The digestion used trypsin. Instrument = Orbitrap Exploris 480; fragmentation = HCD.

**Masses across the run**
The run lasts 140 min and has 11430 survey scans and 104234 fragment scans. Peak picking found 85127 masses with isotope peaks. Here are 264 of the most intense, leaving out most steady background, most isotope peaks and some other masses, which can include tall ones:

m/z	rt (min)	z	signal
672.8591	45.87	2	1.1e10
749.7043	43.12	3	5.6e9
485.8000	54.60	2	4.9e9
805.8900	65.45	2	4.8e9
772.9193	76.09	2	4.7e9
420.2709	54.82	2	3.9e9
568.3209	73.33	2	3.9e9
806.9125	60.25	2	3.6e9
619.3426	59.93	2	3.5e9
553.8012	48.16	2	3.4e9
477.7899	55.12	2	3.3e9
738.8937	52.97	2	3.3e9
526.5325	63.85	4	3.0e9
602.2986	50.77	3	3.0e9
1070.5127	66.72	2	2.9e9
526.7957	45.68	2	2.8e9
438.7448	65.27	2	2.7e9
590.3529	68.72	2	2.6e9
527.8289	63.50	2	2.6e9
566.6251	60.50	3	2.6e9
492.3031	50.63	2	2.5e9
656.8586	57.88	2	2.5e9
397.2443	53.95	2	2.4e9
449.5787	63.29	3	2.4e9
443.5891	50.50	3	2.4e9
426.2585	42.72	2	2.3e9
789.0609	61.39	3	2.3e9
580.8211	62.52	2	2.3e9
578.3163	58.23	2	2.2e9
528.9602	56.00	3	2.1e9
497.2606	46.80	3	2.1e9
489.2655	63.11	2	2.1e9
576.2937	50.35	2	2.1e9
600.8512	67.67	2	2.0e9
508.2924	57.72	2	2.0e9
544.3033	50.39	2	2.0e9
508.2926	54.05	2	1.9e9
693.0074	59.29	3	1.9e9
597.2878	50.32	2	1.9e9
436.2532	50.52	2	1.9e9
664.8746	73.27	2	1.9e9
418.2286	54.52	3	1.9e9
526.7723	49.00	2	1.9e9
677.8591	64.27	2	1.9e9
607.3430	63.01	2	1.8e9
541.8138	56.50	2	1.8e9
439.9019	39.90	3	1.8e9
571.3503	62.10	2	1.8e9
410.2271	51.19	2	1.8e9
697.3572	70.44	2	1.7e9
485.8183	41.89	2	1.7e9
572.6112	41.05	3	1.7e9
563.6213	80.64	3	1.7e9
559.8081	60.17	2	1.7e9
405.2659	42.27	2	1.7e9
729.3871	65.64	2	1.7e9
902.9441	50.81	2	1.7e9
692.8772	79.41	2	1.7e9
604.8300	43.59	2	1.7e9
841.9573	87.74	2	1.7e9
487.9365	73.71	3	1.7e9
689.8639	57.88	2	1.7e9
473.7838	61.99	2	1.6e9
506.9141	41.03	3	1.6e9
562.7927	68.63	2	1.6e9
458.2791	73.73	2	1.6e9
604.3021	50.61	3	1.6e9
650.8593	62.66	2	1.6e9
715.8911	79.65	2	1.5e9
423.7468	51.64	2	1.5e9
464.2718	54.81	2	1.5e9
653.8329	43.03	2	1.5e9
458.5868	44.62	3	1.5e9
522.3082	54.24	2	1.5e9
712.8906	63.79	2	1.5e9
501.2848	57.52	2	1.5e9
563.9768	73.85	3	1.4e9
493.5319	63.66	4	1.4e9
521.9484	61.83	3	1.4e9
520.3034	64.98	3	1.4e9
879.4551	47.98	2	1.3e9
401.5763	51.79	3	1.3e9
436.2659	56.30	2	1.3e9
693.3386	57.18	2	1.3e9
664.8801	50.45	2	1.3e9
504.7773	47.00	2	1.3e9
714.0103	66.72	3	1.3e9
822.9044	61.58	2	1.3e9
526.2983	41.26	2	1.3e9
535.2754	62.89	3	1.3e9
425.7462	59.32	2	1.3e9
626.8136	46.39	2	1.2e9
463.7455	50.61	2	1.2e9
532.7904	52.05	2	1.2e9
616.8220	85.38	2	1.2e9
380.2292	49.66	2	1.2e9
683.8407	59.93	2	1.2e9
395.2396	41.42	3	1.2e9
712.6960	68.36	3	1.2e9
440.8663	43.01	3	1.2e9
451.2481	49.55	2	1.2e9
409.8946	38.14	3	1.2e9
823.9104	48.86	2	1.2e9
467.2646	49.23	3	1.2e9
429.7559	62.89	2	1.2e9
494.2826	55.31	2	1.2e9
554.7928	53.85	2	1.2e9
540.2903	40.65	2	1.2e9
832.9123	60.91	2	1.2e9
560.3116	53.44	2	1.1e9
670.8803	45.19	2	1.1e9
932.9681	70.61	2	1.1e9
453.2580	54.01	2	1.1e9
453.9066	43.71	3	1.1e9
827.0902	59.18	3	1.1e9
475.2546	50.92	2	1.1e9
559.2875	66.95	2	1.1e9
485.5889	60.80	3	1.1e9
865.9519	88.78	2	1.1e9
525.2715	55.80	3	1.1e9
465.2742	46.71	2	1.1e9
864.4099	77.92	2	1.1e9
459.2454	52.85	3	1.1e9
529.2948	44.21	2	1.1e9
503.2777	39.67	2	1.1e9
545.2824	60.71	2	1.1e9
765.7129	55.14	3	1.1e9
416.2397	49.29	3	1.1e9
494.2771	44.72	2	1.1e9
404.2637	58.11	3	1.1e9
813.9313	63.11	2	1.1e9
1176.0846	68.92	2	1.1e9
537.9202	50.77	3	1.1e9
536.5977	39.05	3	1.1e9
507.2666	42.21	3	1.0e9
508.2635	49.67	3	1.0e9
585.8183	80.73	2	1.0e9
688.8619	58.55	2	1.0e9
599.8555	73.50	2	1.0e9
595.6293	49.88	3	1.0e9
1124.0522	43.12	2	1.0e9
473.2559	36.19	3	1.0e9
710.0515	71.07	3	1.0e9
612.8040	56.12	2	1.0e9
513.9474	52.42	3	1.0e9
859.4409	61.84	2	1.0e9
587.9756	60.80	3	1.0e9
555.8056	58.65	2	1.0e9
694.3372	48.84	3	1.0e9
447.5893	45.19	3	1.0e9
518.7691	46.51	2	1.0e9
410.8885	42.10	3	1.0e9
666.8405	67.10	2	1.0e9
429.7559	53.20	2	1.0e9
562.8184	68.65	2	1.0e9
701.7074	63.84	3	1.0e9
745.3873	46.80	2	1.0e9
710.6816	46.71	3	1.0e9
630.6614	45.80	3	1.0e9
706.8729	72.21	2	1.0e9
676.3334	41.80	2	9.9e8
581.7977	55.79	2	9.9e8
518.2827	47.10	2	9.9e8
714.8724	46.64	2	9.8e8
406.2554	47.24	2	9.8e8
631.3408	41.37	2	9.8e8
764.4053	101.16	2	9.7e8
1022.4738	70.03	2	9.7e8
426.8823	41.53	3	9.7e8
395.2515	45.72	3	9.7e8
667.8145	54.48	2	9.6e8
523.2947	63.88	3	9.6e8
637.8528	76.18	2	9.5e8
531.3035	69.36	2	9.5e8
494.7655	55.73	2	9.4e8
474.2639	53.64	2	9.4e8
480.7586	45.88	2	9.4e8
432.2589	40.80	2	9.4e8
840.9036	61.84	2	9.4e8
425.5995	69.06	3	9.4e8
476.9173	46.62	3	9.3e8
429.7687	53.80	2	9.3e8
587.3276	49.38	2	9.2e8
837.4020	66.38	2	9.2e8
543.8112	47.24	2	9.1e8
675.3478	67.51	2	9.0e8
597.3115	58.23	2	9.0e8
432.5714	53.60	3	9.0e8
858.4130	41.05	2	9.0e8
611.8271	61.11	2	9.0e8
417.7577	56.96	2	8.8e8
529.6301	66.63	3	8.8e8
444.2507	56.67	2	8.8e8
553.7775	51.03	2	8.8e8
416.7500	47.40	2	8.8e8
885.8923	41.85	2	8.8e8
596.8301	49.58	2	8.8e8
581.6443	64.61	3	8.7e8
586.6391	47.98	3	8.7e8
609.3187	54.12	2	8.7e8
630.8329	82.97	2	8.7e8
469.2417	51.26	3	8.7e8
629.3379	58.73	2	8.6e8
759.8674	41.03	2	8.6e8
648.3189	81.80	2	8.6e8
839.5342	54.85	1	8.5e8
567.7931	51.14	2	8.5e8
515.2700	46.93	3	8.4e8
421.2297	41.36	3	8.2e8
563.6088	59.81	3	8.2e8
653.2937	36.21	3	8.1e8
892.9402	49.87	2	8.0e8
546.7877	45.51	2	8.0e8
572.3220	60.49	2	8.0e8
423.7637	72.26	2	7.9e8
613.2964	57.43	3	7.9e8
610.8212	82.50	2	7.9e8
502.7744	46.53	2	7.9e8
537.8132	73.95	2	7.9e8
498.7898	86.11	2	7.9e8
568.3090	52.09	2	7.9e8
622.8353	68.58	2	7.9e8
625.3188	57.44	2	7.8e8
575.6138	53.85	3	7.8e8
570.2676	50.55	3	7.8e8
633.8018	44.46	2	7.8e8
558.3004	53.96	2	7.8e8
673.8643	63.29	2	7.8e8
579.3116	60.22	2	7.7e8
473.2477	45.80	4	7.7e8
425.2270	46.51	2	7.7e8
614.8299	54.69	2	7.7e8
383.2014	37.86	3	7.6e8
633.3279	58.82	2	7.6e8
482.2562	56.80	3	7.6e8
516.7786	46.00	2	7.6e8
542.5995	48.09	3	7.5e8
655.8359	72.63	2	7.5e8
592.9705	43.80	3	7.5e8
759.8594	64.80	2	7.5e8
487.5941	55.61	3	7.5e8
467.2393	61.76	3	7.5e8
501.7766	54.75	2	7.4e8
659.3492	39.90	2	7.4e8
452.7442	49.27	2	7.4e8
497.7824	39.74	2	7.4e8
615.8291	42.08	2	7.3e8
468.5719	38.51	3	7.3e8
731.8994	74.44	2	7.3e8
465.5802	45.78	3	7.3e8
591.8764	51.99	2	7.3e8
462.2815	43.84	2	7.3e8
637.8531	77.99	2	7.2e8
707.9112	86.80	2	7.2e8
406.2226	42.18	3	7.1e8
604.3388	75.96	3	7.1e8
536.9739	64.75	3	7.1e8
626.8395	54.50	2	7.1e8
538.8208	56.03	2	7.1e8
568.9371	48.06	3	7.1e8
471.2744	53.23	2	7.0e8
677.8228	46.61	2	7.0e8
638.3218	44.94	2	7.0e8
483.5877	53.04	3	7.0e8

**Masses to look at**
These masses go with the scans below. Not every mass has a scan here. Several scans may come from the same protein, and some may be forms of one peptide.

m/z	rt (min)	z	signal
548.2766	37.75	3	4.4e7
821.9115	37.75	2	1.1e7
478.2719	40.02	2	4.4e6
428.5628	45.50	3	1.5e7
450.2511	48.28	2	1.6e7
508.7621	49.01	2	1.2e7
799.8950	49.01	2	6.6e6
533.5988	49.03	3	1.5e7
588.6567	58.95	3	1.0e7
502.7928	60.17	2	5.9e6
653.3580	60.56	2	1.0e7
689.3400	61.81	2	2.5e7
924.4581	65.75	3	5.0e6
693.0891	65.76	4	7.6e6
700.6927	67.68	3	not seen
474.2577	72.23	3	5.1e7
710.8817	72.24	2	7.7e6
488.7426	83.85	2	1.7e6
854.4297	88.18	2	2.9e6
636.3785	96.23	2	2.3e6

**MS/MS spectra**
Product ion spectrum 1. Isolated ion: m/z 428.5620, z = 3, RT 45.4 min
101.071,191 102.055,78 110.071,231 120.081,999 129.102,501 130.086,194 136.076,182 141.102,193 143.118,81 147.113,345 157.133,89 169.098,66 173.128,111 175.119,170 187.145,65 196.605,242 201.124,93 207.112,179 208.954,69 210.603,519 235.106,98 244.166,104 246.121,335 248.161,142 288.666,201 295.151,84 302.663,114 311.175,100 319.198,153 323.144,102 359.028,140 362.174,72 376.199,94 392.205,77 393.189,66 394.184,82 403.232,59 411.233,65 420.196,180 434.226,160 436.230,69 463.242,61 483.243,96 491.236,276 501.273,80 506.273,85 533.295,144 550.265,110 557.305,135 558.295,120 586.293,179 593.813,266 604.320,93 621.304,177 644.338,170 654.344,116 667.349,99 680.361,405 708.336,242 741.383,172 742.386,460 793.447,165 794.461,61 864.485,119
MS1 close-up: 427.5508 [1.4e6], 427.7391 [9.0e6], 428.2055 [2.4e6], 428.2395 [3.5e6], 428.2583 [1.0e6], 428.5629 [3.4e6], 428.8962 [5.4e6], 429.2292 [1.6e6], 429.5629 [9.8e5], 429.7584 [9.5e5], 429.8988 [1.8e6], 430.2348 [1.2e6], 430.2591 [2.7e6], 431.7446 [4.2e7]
Assigned peaks: no assignments
Proposed sequence: not identified

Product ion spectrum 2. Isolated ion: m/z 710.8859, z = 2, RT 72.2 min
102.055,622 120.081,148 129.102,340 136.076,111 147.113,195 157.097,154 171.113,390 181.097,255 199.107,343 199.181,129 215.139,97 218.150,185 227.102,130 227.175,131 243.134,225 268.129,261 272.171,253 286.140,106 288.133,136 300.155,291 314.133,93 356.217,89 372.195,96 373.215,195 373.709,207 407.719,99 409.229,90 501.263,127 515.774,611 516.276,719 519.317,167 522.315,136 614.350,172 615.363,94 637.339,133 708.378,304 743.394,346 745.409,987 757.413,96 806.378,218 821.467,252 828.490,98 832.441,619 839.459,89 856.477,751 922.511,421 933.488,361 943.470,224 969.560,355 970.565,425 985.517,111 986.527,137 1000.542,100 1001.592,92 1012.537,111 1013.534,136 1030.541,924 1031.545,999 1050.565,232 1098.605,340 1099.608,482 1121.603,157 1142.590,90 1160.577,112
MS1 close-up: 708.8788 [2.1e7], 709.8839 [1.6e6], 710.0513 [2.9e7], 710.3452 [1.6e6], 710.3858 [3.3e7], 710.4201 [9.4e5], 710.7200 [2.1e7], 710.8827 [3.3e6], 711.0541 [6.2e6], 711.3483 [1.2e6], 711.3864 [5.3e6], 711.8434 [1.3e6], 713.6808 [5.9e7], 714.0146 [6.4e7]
Assigned peaks:
ion	m/z
y2 +PR	272.171
y3 +H	409.229
y4 +L	522.315
y5 +D	637.339
y6 +A	708.378
y7 +L	821.467
y8 +T	922.511
y9 +Q	1050.565
y10 +A	1121.603
b3 +ADL	300.155
b10	1012.537
b10 13C	1013.534
Proposed sequence: ADLAQTLADLHPR (confidence 90%)
From: non-reducing end alpha-L-arabinofuranosidase (DWX27_15865, A0A3E4KYI9, Bacteroides intestinalis)
Apparently also in the isolation window: VGDTKIELLEPTSPESTIAK (3+), giving y1 147.113, b2 157.097, y2 218.150, b5 501.263, y5 519.317, b6 614.350, b7 743.394, y7 745.409, y8 832.441, b8 856.477, y9 933.488, b9 969.560, y10 1030.541, b10 1098.605

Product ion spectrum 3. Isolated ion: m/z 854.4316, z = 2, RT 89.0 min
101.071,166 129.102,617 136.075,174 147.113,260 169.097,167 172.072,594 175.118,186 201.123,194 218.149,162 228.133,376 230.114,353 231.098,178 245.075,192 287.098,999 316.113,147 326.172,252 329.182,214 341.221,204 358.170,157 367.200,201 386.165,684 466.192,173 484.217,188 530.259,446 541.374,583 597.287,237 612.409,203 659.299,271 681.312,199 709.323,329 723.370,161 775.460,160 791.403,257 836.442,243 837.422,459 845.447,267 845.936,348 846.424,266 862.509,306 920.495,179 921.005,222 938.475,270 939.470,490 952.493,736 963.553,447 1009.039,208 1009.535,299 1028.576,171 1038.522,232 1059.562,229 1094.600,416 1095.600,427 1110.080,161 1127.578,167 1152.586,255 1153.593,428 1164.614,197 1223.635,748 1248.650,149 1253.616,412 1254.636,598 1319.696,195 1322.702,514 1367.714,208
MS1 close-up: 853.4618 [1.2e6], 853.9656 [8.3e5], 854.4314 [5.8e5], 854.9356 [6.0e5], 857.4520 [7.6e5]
Assigned peaks:
ion	m/z
y1 +K	147.113
y2 +A	218.149
y5 +PLL	541.374
y6 +A	612.409
y8 +SY	862.509
y9 +T	963.553
y10 +M	1094.600
y11 +E	1223.635
y12 +V	1322.702
b2 +NG	172.072
b3 +D	287.098
b4 +V	386.165
y1-H2O	129.102
y2-NH3	201.123
a4	358.170
Y immonium	136.075
y10 13C	1095.600
Proposed sequence: NGDVVEMTSYAPLLAK (confidence 99%)
From: non-reducing end alpha-L-arabinofuranosidase (DWX27_15865, A0A3E4KYI9, Bacteroides intestinalis)

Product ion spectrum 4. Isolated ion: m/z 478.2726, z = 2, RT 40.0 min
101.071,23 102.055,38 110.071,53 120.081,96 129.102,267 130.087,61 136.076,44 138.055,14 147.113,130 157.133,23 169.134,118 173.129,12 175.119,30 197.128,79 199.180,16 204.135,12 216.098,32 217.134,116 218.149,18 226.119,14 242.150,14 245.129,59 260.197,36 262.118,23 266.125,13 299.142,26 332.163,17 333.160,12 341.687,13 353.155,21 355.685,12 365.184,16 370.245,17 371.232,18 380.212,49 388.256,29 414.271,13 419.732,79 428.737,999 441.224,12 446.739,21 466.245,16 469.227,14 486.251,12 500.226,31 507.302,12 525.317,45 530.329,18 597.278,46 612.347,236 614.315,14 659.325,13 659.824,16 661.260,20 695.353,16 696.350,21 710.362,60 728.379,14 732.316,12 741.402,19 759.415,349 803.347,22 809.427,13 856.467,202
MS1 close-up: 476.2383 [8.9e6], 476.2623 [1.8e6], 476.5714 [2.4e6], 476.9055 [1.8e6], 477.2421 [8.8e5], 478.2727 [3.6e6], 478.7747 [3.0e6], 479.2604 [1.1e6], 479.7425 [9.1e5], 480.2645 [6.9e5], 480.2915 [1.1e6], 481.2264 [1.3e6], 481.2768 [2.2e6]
Assigned peaks:
ion	m/z
y1 +K	147.113
y2 +L	260.197
y3 +Q	388.256
y4 +H	525.317
y5 +S	612.347
y6 +F	759.415
y6^2	380.212
y7 +P	856.467
y7^2	428.737
b2 +VP	197.128
b6	696.350
b7 +L	809.427
y1-H2O	129.102
y1-NH3	130.087
y3-H2O	370.245
y3-NH3	371.232
y4-H2O	507.302
y6-H2O	741.402
y7-H2O^2	419.732
a2	169.134
internal PF-CO	217.134
internal QL	242.150
internal PF	245.129
internal HQ	266.125
internal PFS	332.163
internal SHQ	353.155
internal SHQL	466.245
internal FSHQ	500.226
internal PFSHQ	597.278
internal PFSHQL	710.362
Q immonium	101.071
H immonium	110.071
F immonium	120.081
Proposed sequence: VPFSHQLK (confidence 99%)
From: Pectinesterase (DWZ95_11530, A0A415N8L6, Bacteroides intestinalis)

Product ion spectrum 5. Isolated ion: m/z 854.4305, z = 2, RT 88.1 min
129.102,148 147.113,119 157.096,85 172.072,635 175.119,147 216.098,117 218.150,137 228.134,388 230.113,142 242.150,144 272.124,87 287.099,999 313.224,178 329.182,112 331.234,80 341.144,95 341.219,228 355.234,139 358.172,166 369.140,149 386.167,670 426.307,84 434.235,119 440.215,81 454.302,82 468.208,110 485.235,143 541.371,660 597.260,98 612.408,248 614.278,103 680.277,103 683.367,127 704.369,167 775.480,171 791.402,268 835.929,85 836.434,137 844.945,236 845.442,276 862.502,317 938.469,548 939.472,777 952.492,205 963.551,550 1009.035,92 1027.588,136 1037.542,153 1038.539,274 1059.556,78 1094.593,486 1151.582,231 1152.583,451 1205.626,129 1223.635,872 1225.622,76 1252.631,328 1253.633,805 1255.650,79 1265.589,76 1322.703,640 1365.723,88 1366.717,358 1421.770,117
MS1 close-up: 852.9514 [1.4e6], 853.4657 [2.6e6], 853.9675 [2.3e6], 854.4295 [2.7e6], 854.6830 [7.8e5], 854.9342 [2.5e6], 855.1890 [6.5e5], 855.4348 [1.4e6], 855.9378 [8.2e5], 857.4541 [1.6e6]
The same precursor as scan 3. Recurring here: scan 3's y2, y5, y6, y8, y9, y10, y11 and y12.
Assigned peaks:
ion	m/z
y1 +K	147.113
y2 +A	218.150
y3 +L	331.234
y5 +PL	541.371
y6 +A	612.408
y8 +SY	862.502
y9 +T	963.551
y10 +M	1094.593
y11 +E	1223.635
y12 +V	1322.703
y13 +V	1421.770
b2 +NG	172.072
b3 +D	287.099
b4 +V	386.167
b5 +V	485.235
b6 +E	614.278
y1-H2O	129.102
y3-H2O	313.224
y4-H2O	426.307
y11-H2O	1205.626
b4-NH3	369.140
b5-NH3	468.208
a4	358.172
internal GDV	272.124
Proposed sequence: NGDVVEMTSYAPLLAK (confidence 90%)
From: non-reducing end alpha-L-arabinofuranosidase (DWX27_15865, A0A3E4KYI9, Bacteroides intestinalis)

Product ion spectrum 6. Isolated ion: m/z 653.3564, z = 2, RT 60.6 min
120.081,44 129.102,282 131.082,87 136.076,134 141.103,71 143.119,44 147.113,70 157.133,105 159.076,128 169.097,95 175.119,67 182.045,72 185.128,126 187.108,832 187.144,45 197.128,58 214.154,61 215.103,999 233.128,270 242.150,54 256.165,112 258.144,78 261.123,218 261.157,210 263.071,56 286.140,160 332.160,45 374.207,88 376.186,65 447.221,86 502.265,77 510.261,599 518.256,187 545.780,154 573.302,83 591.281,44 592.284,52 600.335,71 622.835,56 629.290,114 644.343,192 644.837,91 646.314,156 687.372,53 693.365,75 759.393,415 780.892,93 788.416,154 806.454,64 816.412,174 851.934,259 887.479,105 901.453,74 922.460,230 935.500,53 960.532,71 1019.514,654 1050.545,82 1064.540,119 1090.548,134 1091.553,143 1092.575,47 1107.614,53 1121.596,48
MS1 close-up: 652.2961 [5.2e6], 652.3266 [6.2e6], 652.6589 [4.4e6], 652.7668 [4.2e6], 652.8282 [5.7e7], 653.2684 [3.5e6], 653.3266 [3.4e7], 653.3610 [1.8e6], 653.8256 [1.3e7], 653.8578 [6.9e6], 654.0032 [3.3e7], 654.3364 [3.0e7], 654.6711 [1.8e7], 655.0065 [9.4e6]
Assigned peaks:
ion	m/z
y1 +K	147.113
y5	600.335
y6 +S	687.372
y7 +T	788.416
y8 +V	887.479
y9 +Y	1050.545
y10 +A	1121.596
b2 +AL	185.128
b3 +A	256.165
y1-H2O	129.102
y2-NH3	258.144
a2	157.133
prec-H2O^2	644.343
prec-NH3^2	644.837
Y immonium	136.076
Proposed sequence: ALAYVTSPDLQK (confidence 90%)
From: non-reducing end alpha-L-arabinofuranosidase (DWX27_15865, A0A3E4KYI9, Bacteroides intestinalis)
Apparently also in the isolation window: DVAPYLQAADNK (2+), giving b2 215.103, y2 261.157, b3 286.140, y4 447.221, y5 518.256, y6 646.314, y8 922.460, y9 1019.514, y10 1090.548

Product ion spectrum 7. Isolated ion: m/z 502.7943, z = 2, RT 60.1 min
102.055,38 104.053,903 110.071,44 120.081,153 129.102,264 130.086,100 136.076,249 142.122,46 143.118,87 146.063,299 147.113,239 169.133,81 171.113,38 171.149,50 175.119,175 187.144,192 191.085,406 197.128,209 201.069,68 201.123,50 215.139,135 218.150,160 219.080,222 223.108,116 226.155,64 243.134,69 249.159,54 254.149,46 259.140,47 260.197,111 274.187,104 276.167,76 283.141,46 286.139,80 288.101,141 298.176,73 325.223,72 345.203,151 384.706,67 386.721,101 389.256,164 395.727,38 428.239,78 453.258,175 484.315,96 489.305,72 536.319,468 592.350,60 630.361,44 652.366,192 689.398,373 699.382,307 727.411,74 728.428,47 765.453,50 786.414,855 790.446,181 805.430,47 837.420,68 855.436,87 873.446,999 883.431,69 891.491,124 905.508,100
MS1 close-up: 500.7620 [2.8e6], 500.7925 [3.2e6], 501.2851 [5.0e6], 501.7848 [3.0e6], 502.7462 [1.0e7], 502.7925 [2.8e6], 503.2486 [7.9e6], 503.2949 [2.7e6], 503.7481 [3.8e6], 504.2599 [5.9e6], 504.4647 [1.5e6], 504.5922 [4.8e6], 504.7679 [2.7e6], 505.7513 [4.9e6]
Assigned peaks:
ion	m/z
y1 +K	147.113
y2 +L	260.197
y5 +GQF	592.350
y6 +P	689.398
y6^2	345.203
y7 +T	790.446
y7^2	395.727
y8 +T	891.491
b2 +IT	215.139
y1-H2O	129.102
y1-NH3	130.086
y3-H2O	389.256
y7-H2O^2	386.721
b2-H2O	197.128
b3-H2O	298.176
a2	187.144
internal PGQ	283.141
F immonium	120.081
Proposed sequence: ITTPGQFLK (confidence 99%)
From: Rieske domain-containing protein (DWZ95_12890, A0A415N7X4, Bacteroides intestinalis)
Apparently also in the isolation window: MSSYFLTR (2+), giving y1 175.119, b2 219.080, y2 276.167, y4 536.319, y5 699.382, y6 786.414, y7 873.446

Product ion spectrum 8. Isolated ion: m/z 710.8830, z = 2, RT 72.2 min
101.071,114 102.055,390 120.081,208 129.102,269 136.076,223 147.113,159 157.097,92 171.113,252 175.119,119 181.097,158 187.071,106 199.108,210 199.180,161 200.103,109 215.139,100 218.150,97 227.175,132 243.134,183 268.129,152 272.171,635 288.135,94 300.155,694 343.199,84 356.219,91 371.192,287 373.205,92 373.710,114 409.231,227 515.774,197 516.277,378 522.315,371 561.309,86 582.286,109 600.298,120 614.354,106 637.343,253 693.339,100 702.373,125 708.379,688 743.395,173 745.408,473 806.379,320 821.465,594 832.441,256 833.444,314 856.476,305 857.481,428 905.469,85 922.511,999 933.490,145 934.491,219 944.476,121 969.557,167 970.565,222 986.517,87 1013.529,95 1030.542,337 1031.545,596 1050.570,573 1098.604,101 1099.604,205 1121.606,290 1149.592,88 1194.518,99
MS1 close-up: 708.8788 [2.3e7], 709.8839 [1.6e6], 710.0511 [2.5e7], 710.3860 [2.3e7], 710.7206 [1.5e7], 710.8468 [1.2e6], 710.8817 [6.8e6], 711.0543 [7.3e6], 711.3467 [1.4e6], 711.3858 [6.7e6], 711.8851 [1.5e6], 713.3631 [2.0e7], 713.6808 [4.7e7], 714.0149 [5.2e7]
Same precursor as scan 2 and at about the same time. Recurring here: that scan's y3, y4, y5, y6, y7, y8, y9 and y10.
Assigned peaks:
ion	m/z
y1 +R	175.119
y2 +P	272.171
y3 +H	409.231
y4 +L	522.315
y5 +D	637.343
y6 +A	708.379
y7 +L	821.465
y8 +T	922.511
y9 +Q	1050.570
y10 +A	1121.606
y10^2	561.309
b2 +AD	187.071
b3 +L	300.155
b4 +A	371.192
b6 +QT	600.298
b11	1149.592
b6-H2O	582.286
a4	343.199
prec-NH3^2	702.373
internal AQ	200.103
internal TL	215.139
Q immonium	101.071
Proposed sequence: ADLAQTLADLHPR (confidence 99%)
From: non-reducing end alpha-L-arabinofuranosidase (DWX27_15865, A0A3E4KYI9, Bacteroides intestinalis)
Apparently also in the isolation window: VGDTKIELLEPTSPESTIAK (3+), giving y1 147.113, b2 157.097, y2 218.150, b6 614.354, b7 743.395, y7 745.408, y8 832.441, b8 856.476, y9 933.490, b9 969.557, y10 1030.542, b10 1098.604

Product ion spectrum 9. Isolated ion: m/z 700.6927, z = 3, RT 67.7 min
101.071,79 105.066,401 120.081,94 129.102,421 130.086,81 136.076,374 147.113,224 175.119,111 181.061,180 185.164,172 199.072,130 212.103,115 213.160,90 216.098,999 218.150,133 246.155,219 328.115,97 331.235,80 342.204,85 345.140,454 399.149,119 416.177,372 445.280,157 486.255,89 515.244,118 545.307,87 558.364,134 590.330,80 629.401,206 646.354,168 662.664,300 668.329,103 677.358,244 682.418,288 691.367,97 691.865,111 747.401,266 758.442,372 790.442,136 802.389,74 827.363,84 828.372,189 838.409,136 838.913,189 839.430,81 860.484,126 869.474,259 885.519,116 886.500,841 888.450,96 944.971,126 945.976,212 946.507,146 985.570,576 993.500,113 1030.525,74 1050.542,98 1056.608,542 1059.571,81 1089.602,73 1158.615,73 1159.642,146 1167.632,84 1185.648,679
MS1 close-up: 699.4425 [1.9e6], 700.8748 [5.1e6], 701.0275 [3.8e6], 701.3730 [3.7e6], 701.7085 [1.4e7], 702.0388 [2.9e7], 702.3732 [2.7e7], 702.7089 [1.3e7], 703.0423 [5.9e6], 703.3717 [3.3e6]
Assigned peaks: no assignments
Proposed sequence: unidentified
Some peaks fit a peptide that may have been co-isolated: SQEAVQEALNLAK (2+), giving y1 147.113, b2 216.098, y2 218.150, y3 331.235, b3 345.140, b4 416.177, y4 445.280, b5 515.244, y5 558.364, y6 629.401, y7 758.442, y8 886.500, y9 985.570, y10 1056.608, y11 1185.648

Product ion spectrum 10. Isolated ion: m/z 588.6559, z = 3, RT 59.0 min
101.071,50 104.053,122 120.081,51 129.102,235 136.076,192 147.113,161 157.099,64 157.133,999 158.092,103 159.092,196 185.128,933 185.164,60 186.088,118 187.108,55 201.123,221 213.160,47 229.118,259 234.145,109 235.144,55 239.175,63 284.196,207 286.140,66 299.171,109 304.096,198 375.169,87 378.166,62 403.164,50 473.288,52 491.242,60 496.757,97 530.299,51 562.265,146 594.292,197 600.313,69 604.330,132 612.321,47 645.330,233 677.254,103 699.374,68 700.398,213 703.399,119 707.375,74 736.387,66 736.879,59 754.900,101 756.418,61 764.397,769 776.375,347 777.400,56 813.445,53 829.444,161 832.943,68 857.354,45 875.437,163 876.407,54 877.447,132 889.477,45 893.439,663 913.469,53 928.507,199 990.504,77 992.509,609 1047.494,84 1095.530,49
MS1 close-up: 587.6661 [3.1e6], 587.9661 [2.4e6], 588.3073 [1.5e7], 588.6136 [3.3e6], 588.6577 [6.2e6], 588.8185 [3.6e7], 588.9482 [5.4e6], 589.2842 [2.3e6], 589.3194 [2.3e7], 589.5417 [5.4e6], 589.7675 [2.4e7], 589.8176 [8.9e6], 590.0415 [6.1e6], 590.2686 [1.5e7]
Assigned peaks:
ion	m/z
y1 +K	147.113
y10	1095.530
y11^2 +K	612.321
y14^2 +SVV	754.900
y16^2 +GV	832.943
b2 +VG	157.099
a2	129.102
Y immonium	136.076
Proposed sequence: VGVSVVKDANTGDYIVK (confidence 90%)
From: non-reducing end alpha-L-arabinofuranosidase (DWX27_15865, A0A3E4KYI9, Bacteroides intestinalis)
Apparently also in the isolation window: AIVEGINM[+15.9949]VSK (2+), giving b2 185.128, y2 234.145, b3 284.196, y5 594.292, y6 707.375, y7 764.397, y8 893.439, y9 992.509

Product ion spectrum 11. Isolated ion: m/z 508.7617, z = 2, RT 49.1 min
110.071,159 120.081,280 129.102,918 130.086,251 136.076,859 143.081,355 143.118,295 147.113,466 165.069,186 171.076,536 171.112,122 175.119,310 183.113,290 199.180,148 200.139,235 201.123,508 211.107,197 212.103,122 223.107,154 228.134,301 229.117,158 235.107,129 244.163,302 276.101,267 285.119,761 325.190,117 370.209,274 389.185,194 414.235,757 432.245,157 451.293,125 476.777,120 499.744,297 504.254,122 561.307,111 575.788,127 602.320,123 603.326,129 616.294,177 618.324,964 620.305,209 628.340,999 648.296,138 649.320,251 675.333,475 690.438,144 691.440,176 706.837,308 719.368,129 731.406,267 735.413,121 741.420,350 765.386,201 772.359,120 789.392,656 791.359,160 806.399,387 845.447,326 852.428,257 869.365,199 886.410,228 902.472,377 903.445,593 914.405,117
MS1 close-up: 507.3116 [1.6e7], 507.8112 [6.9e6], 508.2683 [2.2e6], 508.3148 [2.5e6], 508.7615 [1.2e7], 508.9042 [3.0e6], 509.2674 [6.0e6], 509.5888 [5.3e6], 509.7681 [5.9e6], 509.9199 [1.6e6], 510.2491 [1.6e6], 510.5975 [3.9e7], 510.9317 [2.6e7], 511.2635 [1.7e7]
Assigned peaks:
ion	m/z
y1 +K	147.113
y4 +DAV	432.245
y5 +W	618.324
y7 +NG	789.392
b2 +LN	228.134
y1-H2O	129.102
y1-NH3	130.086
y4-H2O	414.235
y7-NH3	772.359
y8-NH3	886.410
b2-NH3	211.107
a2	200.139
Proposed sequence: LNNGWDAVK (confidence 99%)
From: non-reducing end alpha-L-arabinofuranosidase (DWX27_15865, A0A3E4KYI9, Bacteroides intestinalis)

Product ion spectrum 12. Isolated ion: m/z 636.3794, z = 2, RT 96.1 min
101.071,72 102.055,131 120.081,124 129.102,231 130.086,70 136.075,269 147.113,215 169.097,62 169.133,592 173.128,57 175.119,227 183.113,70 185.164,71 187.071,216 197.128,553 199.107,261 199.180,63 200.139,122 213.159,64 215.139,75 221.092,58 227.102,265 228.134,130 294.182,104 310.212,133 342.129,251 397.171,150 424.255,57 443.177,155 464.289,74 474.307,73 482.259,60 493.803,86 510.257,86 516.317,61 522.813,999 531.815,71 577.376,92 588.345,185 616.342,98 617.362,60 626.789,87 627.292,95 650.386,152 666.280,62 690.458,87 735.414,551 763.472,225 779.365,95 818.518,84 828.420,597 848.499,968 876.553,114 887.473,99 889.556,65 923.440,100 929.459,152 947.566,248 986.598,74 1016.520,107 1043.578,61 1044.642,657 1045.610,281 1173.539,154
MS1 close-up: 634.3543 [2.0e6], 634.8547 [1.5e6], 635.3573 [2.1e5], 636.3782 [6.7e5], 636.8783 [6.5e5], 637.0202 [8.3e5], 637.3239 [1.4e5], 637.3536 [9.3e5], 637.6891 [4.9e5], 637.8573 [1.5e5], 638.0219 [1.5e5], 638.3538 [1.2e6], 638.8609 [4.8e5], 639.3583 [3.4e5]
Assigned peaks:
ion	m/z
y1 +R	175.119
y4 +SIV	474.307
y5 +N	588.345
y6 +F	735.414
y7 +L	848.499
y8 +V	947.566
y9^2 +P	522.813
b3 +GGI	228.134
b5 +PV	424.255
a3	200.139
internal IPV	310.212
F immonium	120.081
Proposed sequence: GGIPVLFNSIVR (confidence 99%)
From: Pectinesterase (DWZ95_11530, A0A415N8L6, Bacteroides intestinalis)
Apparently also in the isolation window: YGLGSKDTTPAQIIAVFK (3+), giving y1 147.113, b2 221.092, y2 294.182, y4 464.289, y6 690.458, y7 818.518, y8 889.556, b9 923.440, y9 986.598

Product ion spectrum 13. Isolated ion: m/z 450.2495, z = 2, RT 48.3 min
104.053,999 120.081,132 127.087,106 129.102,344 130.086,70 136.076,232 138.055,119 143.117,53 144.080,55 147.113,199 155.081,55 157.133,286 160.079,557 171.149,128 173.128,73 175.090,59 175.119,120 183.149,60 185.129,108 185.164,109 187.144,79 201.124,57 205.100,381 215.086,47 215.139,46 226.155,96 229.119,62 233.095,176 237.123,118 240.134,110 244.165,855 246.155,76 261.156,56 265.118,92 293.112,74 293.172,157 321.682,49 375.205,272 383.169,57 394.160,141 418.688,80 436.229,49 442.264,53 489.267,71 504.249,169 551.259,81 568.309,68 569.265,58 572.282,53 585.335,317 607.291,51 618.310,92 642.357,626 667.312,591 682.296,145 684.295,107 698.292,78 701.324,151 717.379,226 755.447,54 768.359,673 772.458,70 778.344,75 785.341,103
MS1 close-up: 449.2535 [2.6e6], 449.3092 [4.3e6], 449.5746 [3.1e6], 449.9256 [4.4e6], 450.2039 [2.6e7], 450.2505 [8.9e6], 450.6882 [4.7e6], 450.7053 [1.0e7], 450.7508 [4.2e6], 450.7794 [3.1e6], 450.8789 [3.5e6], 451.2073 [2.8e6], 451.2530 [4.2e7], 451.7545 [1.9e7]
Assigned peaks:
ion	m/z
y1 +R	175.119
y2 +A	246.155
y5 +PLE	585.335
y5^2	293.172
y6 +G	642.357
y6^2	321.682
y7 +I	755.447
y5-NH3	568.309
b3-H2O	240.134
Proposed sequence: GSIGPLEAR (confidence 99%)
From: non-reducing end alpha-L-arabinofuranosidase (DWX27_15865, A0A3E4KYI9, Bacteroides intestinalis)
Apparently also in the isolation window: MTYEMPK (2+), giving y1 147.113, b2 233.095, y2 244.165, y3 375.205, y4 504.249, y5 667.312, y6 768.359

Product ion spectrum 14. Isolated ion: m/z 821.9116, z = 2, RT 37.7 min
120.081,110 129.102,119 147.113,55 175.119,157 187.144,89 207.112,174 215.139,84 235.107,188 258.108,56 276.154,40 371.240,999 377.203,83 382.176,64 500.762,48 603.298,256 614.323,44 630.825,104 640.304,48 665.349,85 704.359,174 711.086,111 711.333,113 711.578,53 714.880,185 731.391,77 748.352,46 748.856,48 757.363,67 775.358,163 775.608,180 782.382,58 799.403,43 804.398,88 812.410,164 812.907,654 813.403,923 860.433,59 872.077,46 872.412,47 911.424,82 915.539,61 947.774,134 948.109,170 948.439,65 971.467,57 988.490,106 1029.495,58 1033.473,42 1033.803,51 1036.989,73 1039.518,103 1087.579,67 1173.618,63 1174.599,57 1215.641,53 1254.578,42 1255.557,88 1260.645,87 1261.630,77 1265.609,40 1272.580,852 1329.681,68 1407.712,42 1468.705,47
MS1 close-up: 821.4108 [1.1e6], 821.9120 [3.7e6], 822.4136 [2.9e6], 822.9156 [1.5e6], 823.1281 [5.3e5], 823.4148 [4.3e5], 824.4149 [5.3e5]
Assigned peaks:
ion	m/z
y1 +K	147.113
y2 +E	276.154
y3 +T	377.203
y5 +PE	603.298
y6 +K	731.391
y7 +E	860.433
y8 +Q	988.490
y10 +GK	1173.618
y11 +S	1260.645
y11^2	630.825
y12 +F	1407.712
y12^2	704.359
b2 +SF	235.107
b3 +F	382.176
b7	782.382
b8 +E	911.424
b9 +K	1039.518
b11 +PE	1265.609
b13^2 +TE	748.352
y1-H2O	129.102
y8-NH3	971.467
a2	207.112
prec-H2O^2	812.410
F immonium	120.081
b13^2 13C	748.856
prec-H2O^2 13C	812.907
prec-H2O^2 13C2	813.403
Proposed sequence: SFFSGKQEKPETEK picked at isotope +1 (confidence 90%)
From: Tetratricopeptide repeat protein (DWZ95_21905, A0A415MWJ1, Bacteroides intestinalis)

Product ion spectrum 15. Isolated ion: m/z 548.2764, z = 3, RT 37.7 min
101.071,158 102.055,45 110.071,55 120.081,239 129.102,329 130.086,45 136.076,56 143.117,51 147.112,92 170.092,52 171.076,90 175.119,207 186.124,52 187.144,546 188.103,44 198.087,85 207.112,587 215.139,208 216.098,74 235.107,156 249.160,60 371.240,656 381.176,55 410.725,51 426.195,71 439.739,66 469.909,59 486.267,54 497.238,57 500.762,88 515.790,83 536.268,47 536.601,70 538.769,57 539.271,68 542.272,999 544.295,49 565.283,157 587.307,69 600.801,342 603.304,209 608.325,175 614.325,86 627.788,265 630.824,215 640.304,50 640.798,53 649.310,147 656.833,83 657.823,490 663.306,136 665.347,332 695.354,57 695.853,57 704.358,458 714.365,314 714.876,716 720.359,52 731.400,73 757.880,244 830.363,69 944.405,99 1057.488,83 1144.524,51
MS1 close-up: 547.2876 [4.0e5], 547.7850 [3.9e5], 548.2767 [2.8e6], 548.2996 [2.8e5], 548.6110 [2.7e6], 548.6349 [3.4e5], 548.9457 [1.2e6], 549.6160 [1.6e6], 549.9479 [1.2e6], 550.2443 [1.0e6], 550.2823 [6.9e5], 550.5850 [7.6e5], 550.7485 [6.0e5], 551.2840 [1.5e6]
Assigned peaks:
ion	m/z
y1 +R	175.119
y3 +PV	371.240
y3^2	186.124
y4 +D	486.267
y5 +Q	614.325
y8^2 +RTE	500.762
y9^2 +E	565.283
y10^2 +A	600.801
y11^2 +N	657.823
y12^2 +L	714.365
y13^2 +S	757.880
b2 +QS	216.098
y11-NH3^2	649.310
b2-H2O	198.087
b4-NH3	426.195
b5-NH3	497.238
b11-H2O^2	627.788
a1	101.071
a2	188.103
prec-H2O^3	542.272
E immonium	102.055
Proposed sequence: QSLNAERTEQDPVR (confidence 99%)
From: non-reducing end alpha-L-arabinofuranosidase (DWX27_15865, A0A3E4KYI9, Bacteroides intestinalis)

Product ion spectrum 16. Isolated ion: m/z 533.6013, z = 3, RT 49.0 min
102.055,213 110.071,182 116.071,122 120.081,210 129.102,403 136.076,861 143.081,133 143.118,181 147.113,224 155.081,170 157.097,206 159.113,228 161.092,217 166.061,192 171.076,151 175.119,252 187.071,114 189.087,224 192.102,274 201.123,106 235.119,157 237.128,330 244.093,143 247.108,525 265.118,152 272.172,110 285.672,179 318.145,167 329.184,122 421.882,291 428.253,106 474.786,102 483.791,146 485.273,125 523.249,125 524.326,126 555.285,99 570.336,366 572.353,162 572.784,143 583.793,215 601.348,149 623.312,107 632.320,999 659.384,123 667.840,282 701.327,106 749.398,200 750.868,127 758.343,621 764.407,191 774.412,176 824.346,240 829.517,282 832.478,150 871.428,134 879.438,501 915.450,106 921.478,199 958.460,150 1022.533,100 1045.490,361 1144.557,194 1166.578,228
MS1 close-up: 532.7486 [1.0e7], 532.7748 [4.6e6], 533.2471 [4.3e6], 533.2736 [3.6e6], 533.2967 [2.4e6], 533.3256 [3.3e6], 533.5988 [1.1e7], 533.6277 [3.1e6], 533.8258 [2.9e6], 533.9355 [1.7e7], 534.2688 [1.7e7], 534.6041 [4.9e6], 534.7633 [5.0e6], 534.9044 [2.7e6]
Assigned peaks:
ion	m/z
y1 +R	175.119
y5	659.384
y6 +D	774.412
y7 +F	921.478
y8 +T	1022.533
y9^2 +S	555.285
y10 +G	1166.578
y10^2	583.793
y11^2 +P	632.320
y11^3	421.882
y12^2 +A	667.840
b2 +YT	265.118
y11-H2O^2	623.312
b2-H2O	247.108
b3-H2O	318.145
internal ENLK	485.273
E immonium	102.055
F immonium	120.081
Y immonium	136.076
Proposed sequence: YTAPGSTFDENLKR (confidence 90%)
From: Pectinesterase (DWZ95_11530, A0A415N8L6, Bacteroides intestinalis)
Apparently also in the isolation window: VGEGIVSSIGSSENHK (3+), giving y1 147.113, b2 157.097, y7 758.343, y8 871.428, y9 958.460, y10 1045.490, y11 1144.557

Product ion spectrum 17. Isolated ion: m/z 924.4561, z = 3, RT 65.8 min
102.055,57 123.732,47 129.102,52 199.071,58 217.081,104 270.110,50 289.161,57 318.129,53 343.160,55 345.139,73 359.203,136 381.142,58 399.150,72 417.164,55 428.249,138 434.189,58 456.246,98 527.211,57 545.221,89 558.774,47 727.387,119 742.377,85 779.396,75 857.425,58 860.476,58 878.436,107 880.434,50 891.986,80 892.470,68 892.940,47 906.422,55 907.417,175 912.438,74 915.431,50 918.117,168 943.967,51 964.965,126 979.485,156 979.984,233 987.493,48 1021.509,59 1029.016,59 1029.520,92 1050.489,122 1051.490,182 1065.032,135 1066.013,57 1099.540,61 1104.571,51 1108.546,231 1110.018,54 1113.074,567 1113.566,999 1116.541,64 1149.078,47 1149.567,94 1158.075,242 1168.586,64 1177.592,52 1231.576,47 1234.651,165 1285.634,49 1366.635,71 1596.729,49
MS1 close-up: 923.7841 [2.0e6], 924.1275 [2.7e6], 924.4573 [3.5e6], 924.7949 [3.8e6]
Assigned peaks:
ion	m/z
y3 +SPR	359.203
y8	878.436
y10 +TH	1116.541
y10^2	558.774
y11 +D	1231.576
y17^2	943.967
y18^2 +A	979.485
y19^2 +V	1029.016
y21^2 +PA	1113.074
b4	417.164
b5 +Q	545.221
y21-NH3^2	1104.571
y22-NH3^2	1168.586
b3-H2O	270.110
b4-H2O	399.150
b5-H2O	527.211
b11-H2O	1051.490
a1	102.055
prec-NH3^3	918.117
internal SEQ	345.139
y18^2 13C	979.984
y19^2 13C	1029.520
y21^2 13C	1113.566
Proposed sequence: EASEQPAVAEGDKLIDTHGAYLDSPR picked at isotope +2 (confidence 90%)
From: Pectinesterase (DWZ95_11530, A0A415N8L6, Bacteroides intestinalis)

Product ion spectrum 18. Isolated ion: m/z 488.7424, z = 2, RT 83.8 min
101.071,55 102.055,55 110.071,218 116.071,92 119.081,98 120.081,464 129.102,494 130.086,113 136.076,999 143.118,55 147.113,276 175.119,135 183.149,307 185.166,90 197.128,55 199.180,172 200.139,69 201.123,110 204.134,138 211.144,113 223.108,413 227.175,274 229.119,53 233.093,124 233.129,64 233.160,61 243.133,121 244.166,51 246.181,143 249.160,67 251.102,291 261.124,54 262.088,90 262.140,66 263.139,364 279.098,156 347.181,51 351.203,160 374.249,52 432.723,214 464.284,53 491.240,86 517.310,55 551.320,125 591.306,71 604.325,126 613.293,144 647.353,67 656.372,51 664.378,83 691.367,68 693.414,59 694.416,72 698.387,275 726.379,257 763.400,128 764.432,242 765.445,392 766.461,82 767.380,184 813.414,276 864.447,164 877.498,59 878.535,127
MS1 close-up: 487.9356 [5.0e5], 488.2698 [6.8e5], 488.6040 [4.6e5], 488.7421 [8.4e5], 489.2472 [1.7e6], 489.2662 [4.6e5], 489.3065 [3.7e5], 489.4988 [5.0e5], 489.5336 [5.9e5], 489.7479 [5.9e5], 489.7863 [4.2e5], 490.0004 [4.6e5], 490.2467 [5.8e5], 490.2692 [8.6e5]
Assigned peaks:
ion	m/z
y1 +K	147.113
y2 +G	204.134
y3 +F	351.203
y4 +L	464.284
y5 +S	551.320
y6 +F	698.387
y7 +D	813.414
b2 +YD	279.098
y1-H2O	129.102
y1-NH3	130.086
a2	251.102
F immonium	120.081
Y immonium	136.076
Proposed sequence: YDFSLFGK (confidence 99%)
From: non-reducing end alpha-L-arabinofuranosidase (DWX27_15865, A0A3E4KYI9, Bacteroides intestinalis)

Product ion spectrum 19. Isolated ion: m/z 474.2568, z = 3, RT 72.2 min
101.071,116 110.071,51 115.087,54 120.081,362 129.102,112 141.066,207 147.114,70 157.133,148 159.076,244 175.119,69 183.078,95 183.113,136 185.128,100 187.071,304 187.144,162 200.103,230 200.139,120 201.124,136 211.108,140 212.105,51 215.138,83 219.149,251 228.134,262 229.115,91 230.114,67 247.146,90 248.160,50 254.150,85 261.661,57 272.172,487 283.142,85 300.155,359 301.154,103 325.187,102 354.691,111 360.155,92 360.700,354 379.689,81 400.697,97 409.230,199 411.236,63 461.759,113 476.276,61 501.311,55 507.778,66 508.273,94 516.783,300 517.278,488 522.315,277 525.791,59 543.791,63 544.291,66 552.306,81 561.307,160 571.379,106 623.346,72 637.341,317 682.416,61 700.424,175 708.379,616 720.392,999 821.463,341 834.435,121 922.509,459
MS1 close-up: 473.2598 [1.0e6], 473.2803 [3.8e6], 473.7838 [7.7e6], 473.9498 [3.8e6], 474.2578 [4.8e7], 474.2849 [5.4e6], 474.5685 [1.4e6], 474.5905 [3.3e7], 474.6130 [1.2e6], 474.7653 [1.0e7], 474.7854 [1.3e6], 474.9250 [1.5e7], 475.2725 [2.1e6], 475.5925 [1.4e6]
The same neutral mass as scan 8, in a different charge state and at about the same time. The peaks in common include scan 8's y2, y3, y4, y5, y6, y7, y8 and y10^2.
Assigned peaks:
ion	m/z
y1 +R	175.119
y2 +P	272.172
y3 +H	409.230
y4 +L	522.315
y4^2	261.661
y5 +D	637.341
y6 +A	708.379
y6^2	354.691
y7 +L	821.463
y7^2	411.236
y8 +T	922.509
y8^2	461.759
y9^2 +Q	525.791
y10^2 +A	561.307
b2 +AD	187.071
b3 +L	300.155
y9-H2O^2	516.783
y9-NH3^2	517.278
y10-H2O^2	552.306
a2	159.076
internal LA-CO	157.133
internal LA	185.128
internal TL-CO	187.144
internal AQ	200.103
internal TL	215.138
internal QT	230.114
Q immonium	101.071
H immonium	110.071
Proposed sequence: ADLAQTLADLHPR (confidence 99%)
From: non-reducing end alpha-L-arabinofuranosidase (DWX27_15865, A0A3E4KYI9, Bacteroides intestinalis)

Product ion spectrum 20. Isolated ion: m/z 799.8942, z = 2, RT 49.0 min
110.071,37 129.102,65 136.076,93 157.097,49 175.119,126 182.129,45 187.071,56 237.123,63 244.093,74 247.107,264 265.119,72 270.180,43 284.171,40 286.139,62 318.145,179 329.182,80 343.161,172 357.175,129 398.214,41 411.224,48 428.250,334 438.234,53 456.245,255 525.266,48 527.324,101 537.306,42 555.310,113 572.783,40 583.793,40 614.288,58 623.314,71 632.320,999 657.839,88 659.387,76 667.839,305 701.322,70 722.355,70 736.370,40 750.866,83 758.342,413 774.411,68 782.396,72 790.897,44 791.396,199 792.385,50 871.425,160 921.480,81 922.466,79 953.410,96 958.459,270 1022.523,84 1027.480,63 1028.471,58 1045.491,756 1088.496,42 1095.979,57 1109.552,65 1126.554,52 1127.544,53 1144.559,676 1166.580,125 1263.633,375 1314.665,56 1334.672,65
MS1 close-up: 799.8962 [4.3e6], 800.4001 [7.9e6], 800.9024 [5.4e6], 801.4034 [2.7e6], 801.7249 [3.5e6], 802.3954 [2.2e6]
Same neutral mass as scan 16, in a different charge state and at about the same time. The peaks in common include scan 16's y5, y6, y7, y8, y10, y10^2, y11^2 and y12^2.
Assigned peaks:
ion	m/z
y1 +R	175.119
y5	659.387
y6 +D	774.411
y7 +F	921.480
y8 +T	1022.523
y9 +S	1109.552
y10 +G	1166.580
y10^2	583.793
y11 +P	1263.633
y11^2	632.320
y12 +A	1334.672
y12^2	667.839
b2 +YT	265.119
y11-H2O^2	623.314
b2-H2O	247.107
b3-H2O	318.145
a2	237.123
internal PGST	343.161
internal ENL	357.175
Y immonium	136.076
Proposed sequence: YTAPGSTFDENLKR (confidence 99%)
From: Pectinesterase (DWZ95_11530, A0A415N8L6, Bacteroides intestinalis)

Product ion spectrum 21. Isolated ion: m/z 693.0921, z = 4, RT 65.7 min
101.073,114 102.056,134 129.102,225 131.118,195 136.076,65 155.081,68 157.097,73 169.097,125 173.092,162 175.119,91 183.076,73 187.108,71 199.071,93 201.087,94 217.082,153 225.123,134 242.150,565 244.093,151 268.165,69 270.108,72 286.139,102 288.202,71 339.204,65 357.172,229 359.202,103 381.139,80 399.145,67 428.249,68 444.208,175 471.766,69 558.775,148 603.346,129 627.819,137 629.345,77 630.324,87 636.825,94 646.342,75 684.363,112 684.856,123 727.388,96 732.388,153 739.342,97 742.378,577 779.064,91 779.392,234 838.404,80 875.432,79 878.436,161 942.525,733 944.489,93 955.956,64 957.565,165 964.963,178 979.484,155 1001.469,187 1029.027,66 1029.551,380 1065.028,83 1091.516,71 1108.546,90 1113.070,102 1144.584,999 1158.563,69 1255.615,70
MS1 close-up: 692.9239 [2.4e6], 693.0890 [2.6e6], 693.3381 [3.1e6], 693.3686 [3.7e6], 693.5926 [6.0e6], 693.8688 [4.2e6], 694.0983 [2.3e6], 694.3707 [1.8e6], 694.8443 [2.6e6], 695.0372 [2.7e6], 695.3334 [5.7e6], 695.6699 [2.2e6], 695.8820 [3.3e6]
Assigned peaks:
ion	m/z
y1 +R	175.119
y3 +SP	359.202
y8	878.436
y10^2 +TH	558.775
y18^2	979.484
y19^2 +V	1029.027
y21^2 +PA	1113.070
y21^3	742.378
b2 +EA	201.087
b2-H2O	183.076
b3-H2O	270.108
a1	102.056
a2	173.092
internal PAV	268.165
internal PAVA	339.204
Y immonium	136.076
Proposed sequence: EASEQPAVAEGDKLIDTHGAYLDSPR (confidence 90%)
From: Pectinesterase (DWZ95_11530, A0A415N8L6, Bacteroides intestinalis)
Apparently also in the isolation window: IQDSPIESVEIR (2+), giving b2 242.150, y2 288.202, b4 444.208, y5 603.346, y6 732.388, y8 942.525, y9 1029.551, y10 1144.584

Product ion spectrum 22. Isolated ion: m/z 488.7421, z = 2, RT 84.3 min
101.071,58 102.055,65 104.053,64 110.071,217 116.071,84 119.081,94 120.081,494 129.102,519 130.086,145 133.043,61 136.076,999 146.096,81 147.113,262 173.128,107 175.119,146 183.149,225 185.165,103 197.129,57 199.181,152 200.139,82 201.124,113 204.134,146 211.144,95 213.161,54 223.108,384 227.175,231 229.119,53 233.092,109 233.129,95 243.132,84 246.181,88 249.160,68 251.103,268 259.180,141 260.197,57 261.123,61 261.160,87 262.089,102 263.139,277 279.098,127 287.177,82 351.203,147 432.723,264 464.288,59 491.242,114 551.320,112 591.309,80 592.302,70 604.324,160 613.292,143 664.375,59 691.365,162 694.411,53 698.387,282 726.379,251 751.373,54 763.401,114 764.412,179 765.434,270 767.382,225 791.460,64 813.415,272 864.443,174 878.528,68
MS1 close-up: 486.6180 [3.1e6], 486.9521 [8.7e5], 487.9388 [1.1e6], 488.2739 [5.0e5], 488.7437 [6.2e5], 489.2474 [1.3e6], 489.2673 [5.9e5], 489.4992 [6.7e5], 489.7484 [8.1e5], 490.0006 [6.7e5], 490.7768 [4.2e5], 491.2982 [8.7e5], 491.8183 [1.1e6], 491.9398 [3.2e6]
The same precursor as scan 18. The peaks in common include scan 18's b2, y1, y2, y3, y4, y5, y6 and y7.
Assigned peaks:
ion	m/z
y1 +K	147.113
y2 +G	204.134
y3 +F	351.203
y4 +L	464.288
y5 +S	551.320
y6 +F	698.387
y7 +D	813.415
b2 +YD	279.098
y1-H2O	129.102
y1-NH3	130.086
a2	251.103
F immonium	120.081
Y immonium	136.076
Proposed sequence: YDFSLFGK (confidence 99%)
From: non-reducing end alpha-L-arabinofuranosidase (DWX27_15865, A0A3E4KYI9, Bacteroides intestinalis)

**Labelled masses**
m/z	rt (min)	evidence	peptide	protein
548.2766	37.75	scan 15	QSLNAERTEQDPVR	non-reducing end alpha-L-arabinofuranosidase (A0A3E4KYI9)
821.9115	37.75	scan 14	SFFSGKQEKPETEK picked at isotope +1	Tetratricopeptide repeat protein (A0A415MWJ1)
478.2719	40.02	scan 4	VPFSHQLK	Pectinesterase (A0A415N8L6)
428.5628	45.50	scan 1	not assigned	-
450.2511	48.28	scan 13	GSIGPLEAR	non-reducing end alpha-L-arabinofuranosidase (A0A3E4KYI9)
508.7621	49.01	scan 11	LNNGWDAVK	non-reducing end alpha-L-arabinofuranosidase (A0A3E4KYI9)
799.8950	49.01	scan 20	YTAPGSTFDENLKR	Pectinesterase (A0A415N8L6)
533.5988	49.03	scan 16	YTAPGSTFDENLKR	Pectinesterase (A0A415N8L6)
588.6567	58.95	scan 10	VGVSVVKDANTGDYIVK	non-reducing end alpha-L-arabinofuranosidase (A0A3E4KYI9)
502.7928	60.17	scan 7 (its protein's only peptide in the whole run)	ITTPGQFLK	Rieske domain-containing protein (A0A415N7X4) (rests on one peptide)
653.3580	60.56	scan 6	ALAYVTSPDLQK	non-reducing end alpha-L-arabinofuranosidase (A0A3E4KYI9)
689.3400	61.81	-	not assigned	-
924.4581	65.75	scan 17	EASEQPAVAEGDKLIDTHGAYLDSPR picked at isotope +2	Pectinesterase (A0A415N8L6)
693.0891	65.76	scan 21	EASEQPAVAEGDKLIDTHGAYLDSPR	Pectinesterase (A0A415N8L6)
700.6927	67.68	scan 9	not assigned	-
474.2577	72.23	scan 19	ADLAQTLADLHPR	non-reducing end alpha-L-arabinofuranosidase (A0A3E4KYI9)
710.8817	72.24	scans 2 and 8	ADLAQTLADLHPR	non-reducing end alpha-L-arabinofuranosidase (A0A3E4KYI9)
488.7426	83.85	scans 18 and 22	YDFSLFGK	non-reducing end alpha-L-arabinofuranosidase (A0A3E4KYI9)
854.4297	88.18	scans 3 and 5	NGDVVEMTSYAPLLAK	non-reducing end alpha-L-arabinofuranosidase (A0A3E4KYI9)
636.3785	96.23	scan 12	GGIPVLFNSIVR	Pectinesterase (A0A415N8L6)

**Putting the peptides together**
- Scans 2, 3, 5, 6, 8, 10, 11, 13, 15, 18, 19 and 22: 8 peptides of non-reducing end alpha-L-arabinofuranosidase (DWX27_15865, A0A3E4KYI9, Bacteroides intestinalis). These scans cover residues 108-119, 180-193, 317-324, 407-419, 442-450, 680-695, 740-748 and 751-767 of its 842 residues.
- Scans 4, 12, 16, 17, 20 and 21: 4 peptides of Pectinesterase (DWZ95_11530, A0A415N8L6, Bacteroides intestinalis). These scans cover residues 111-124, 133-144, 175-200 and 550-557 of its 588 residues.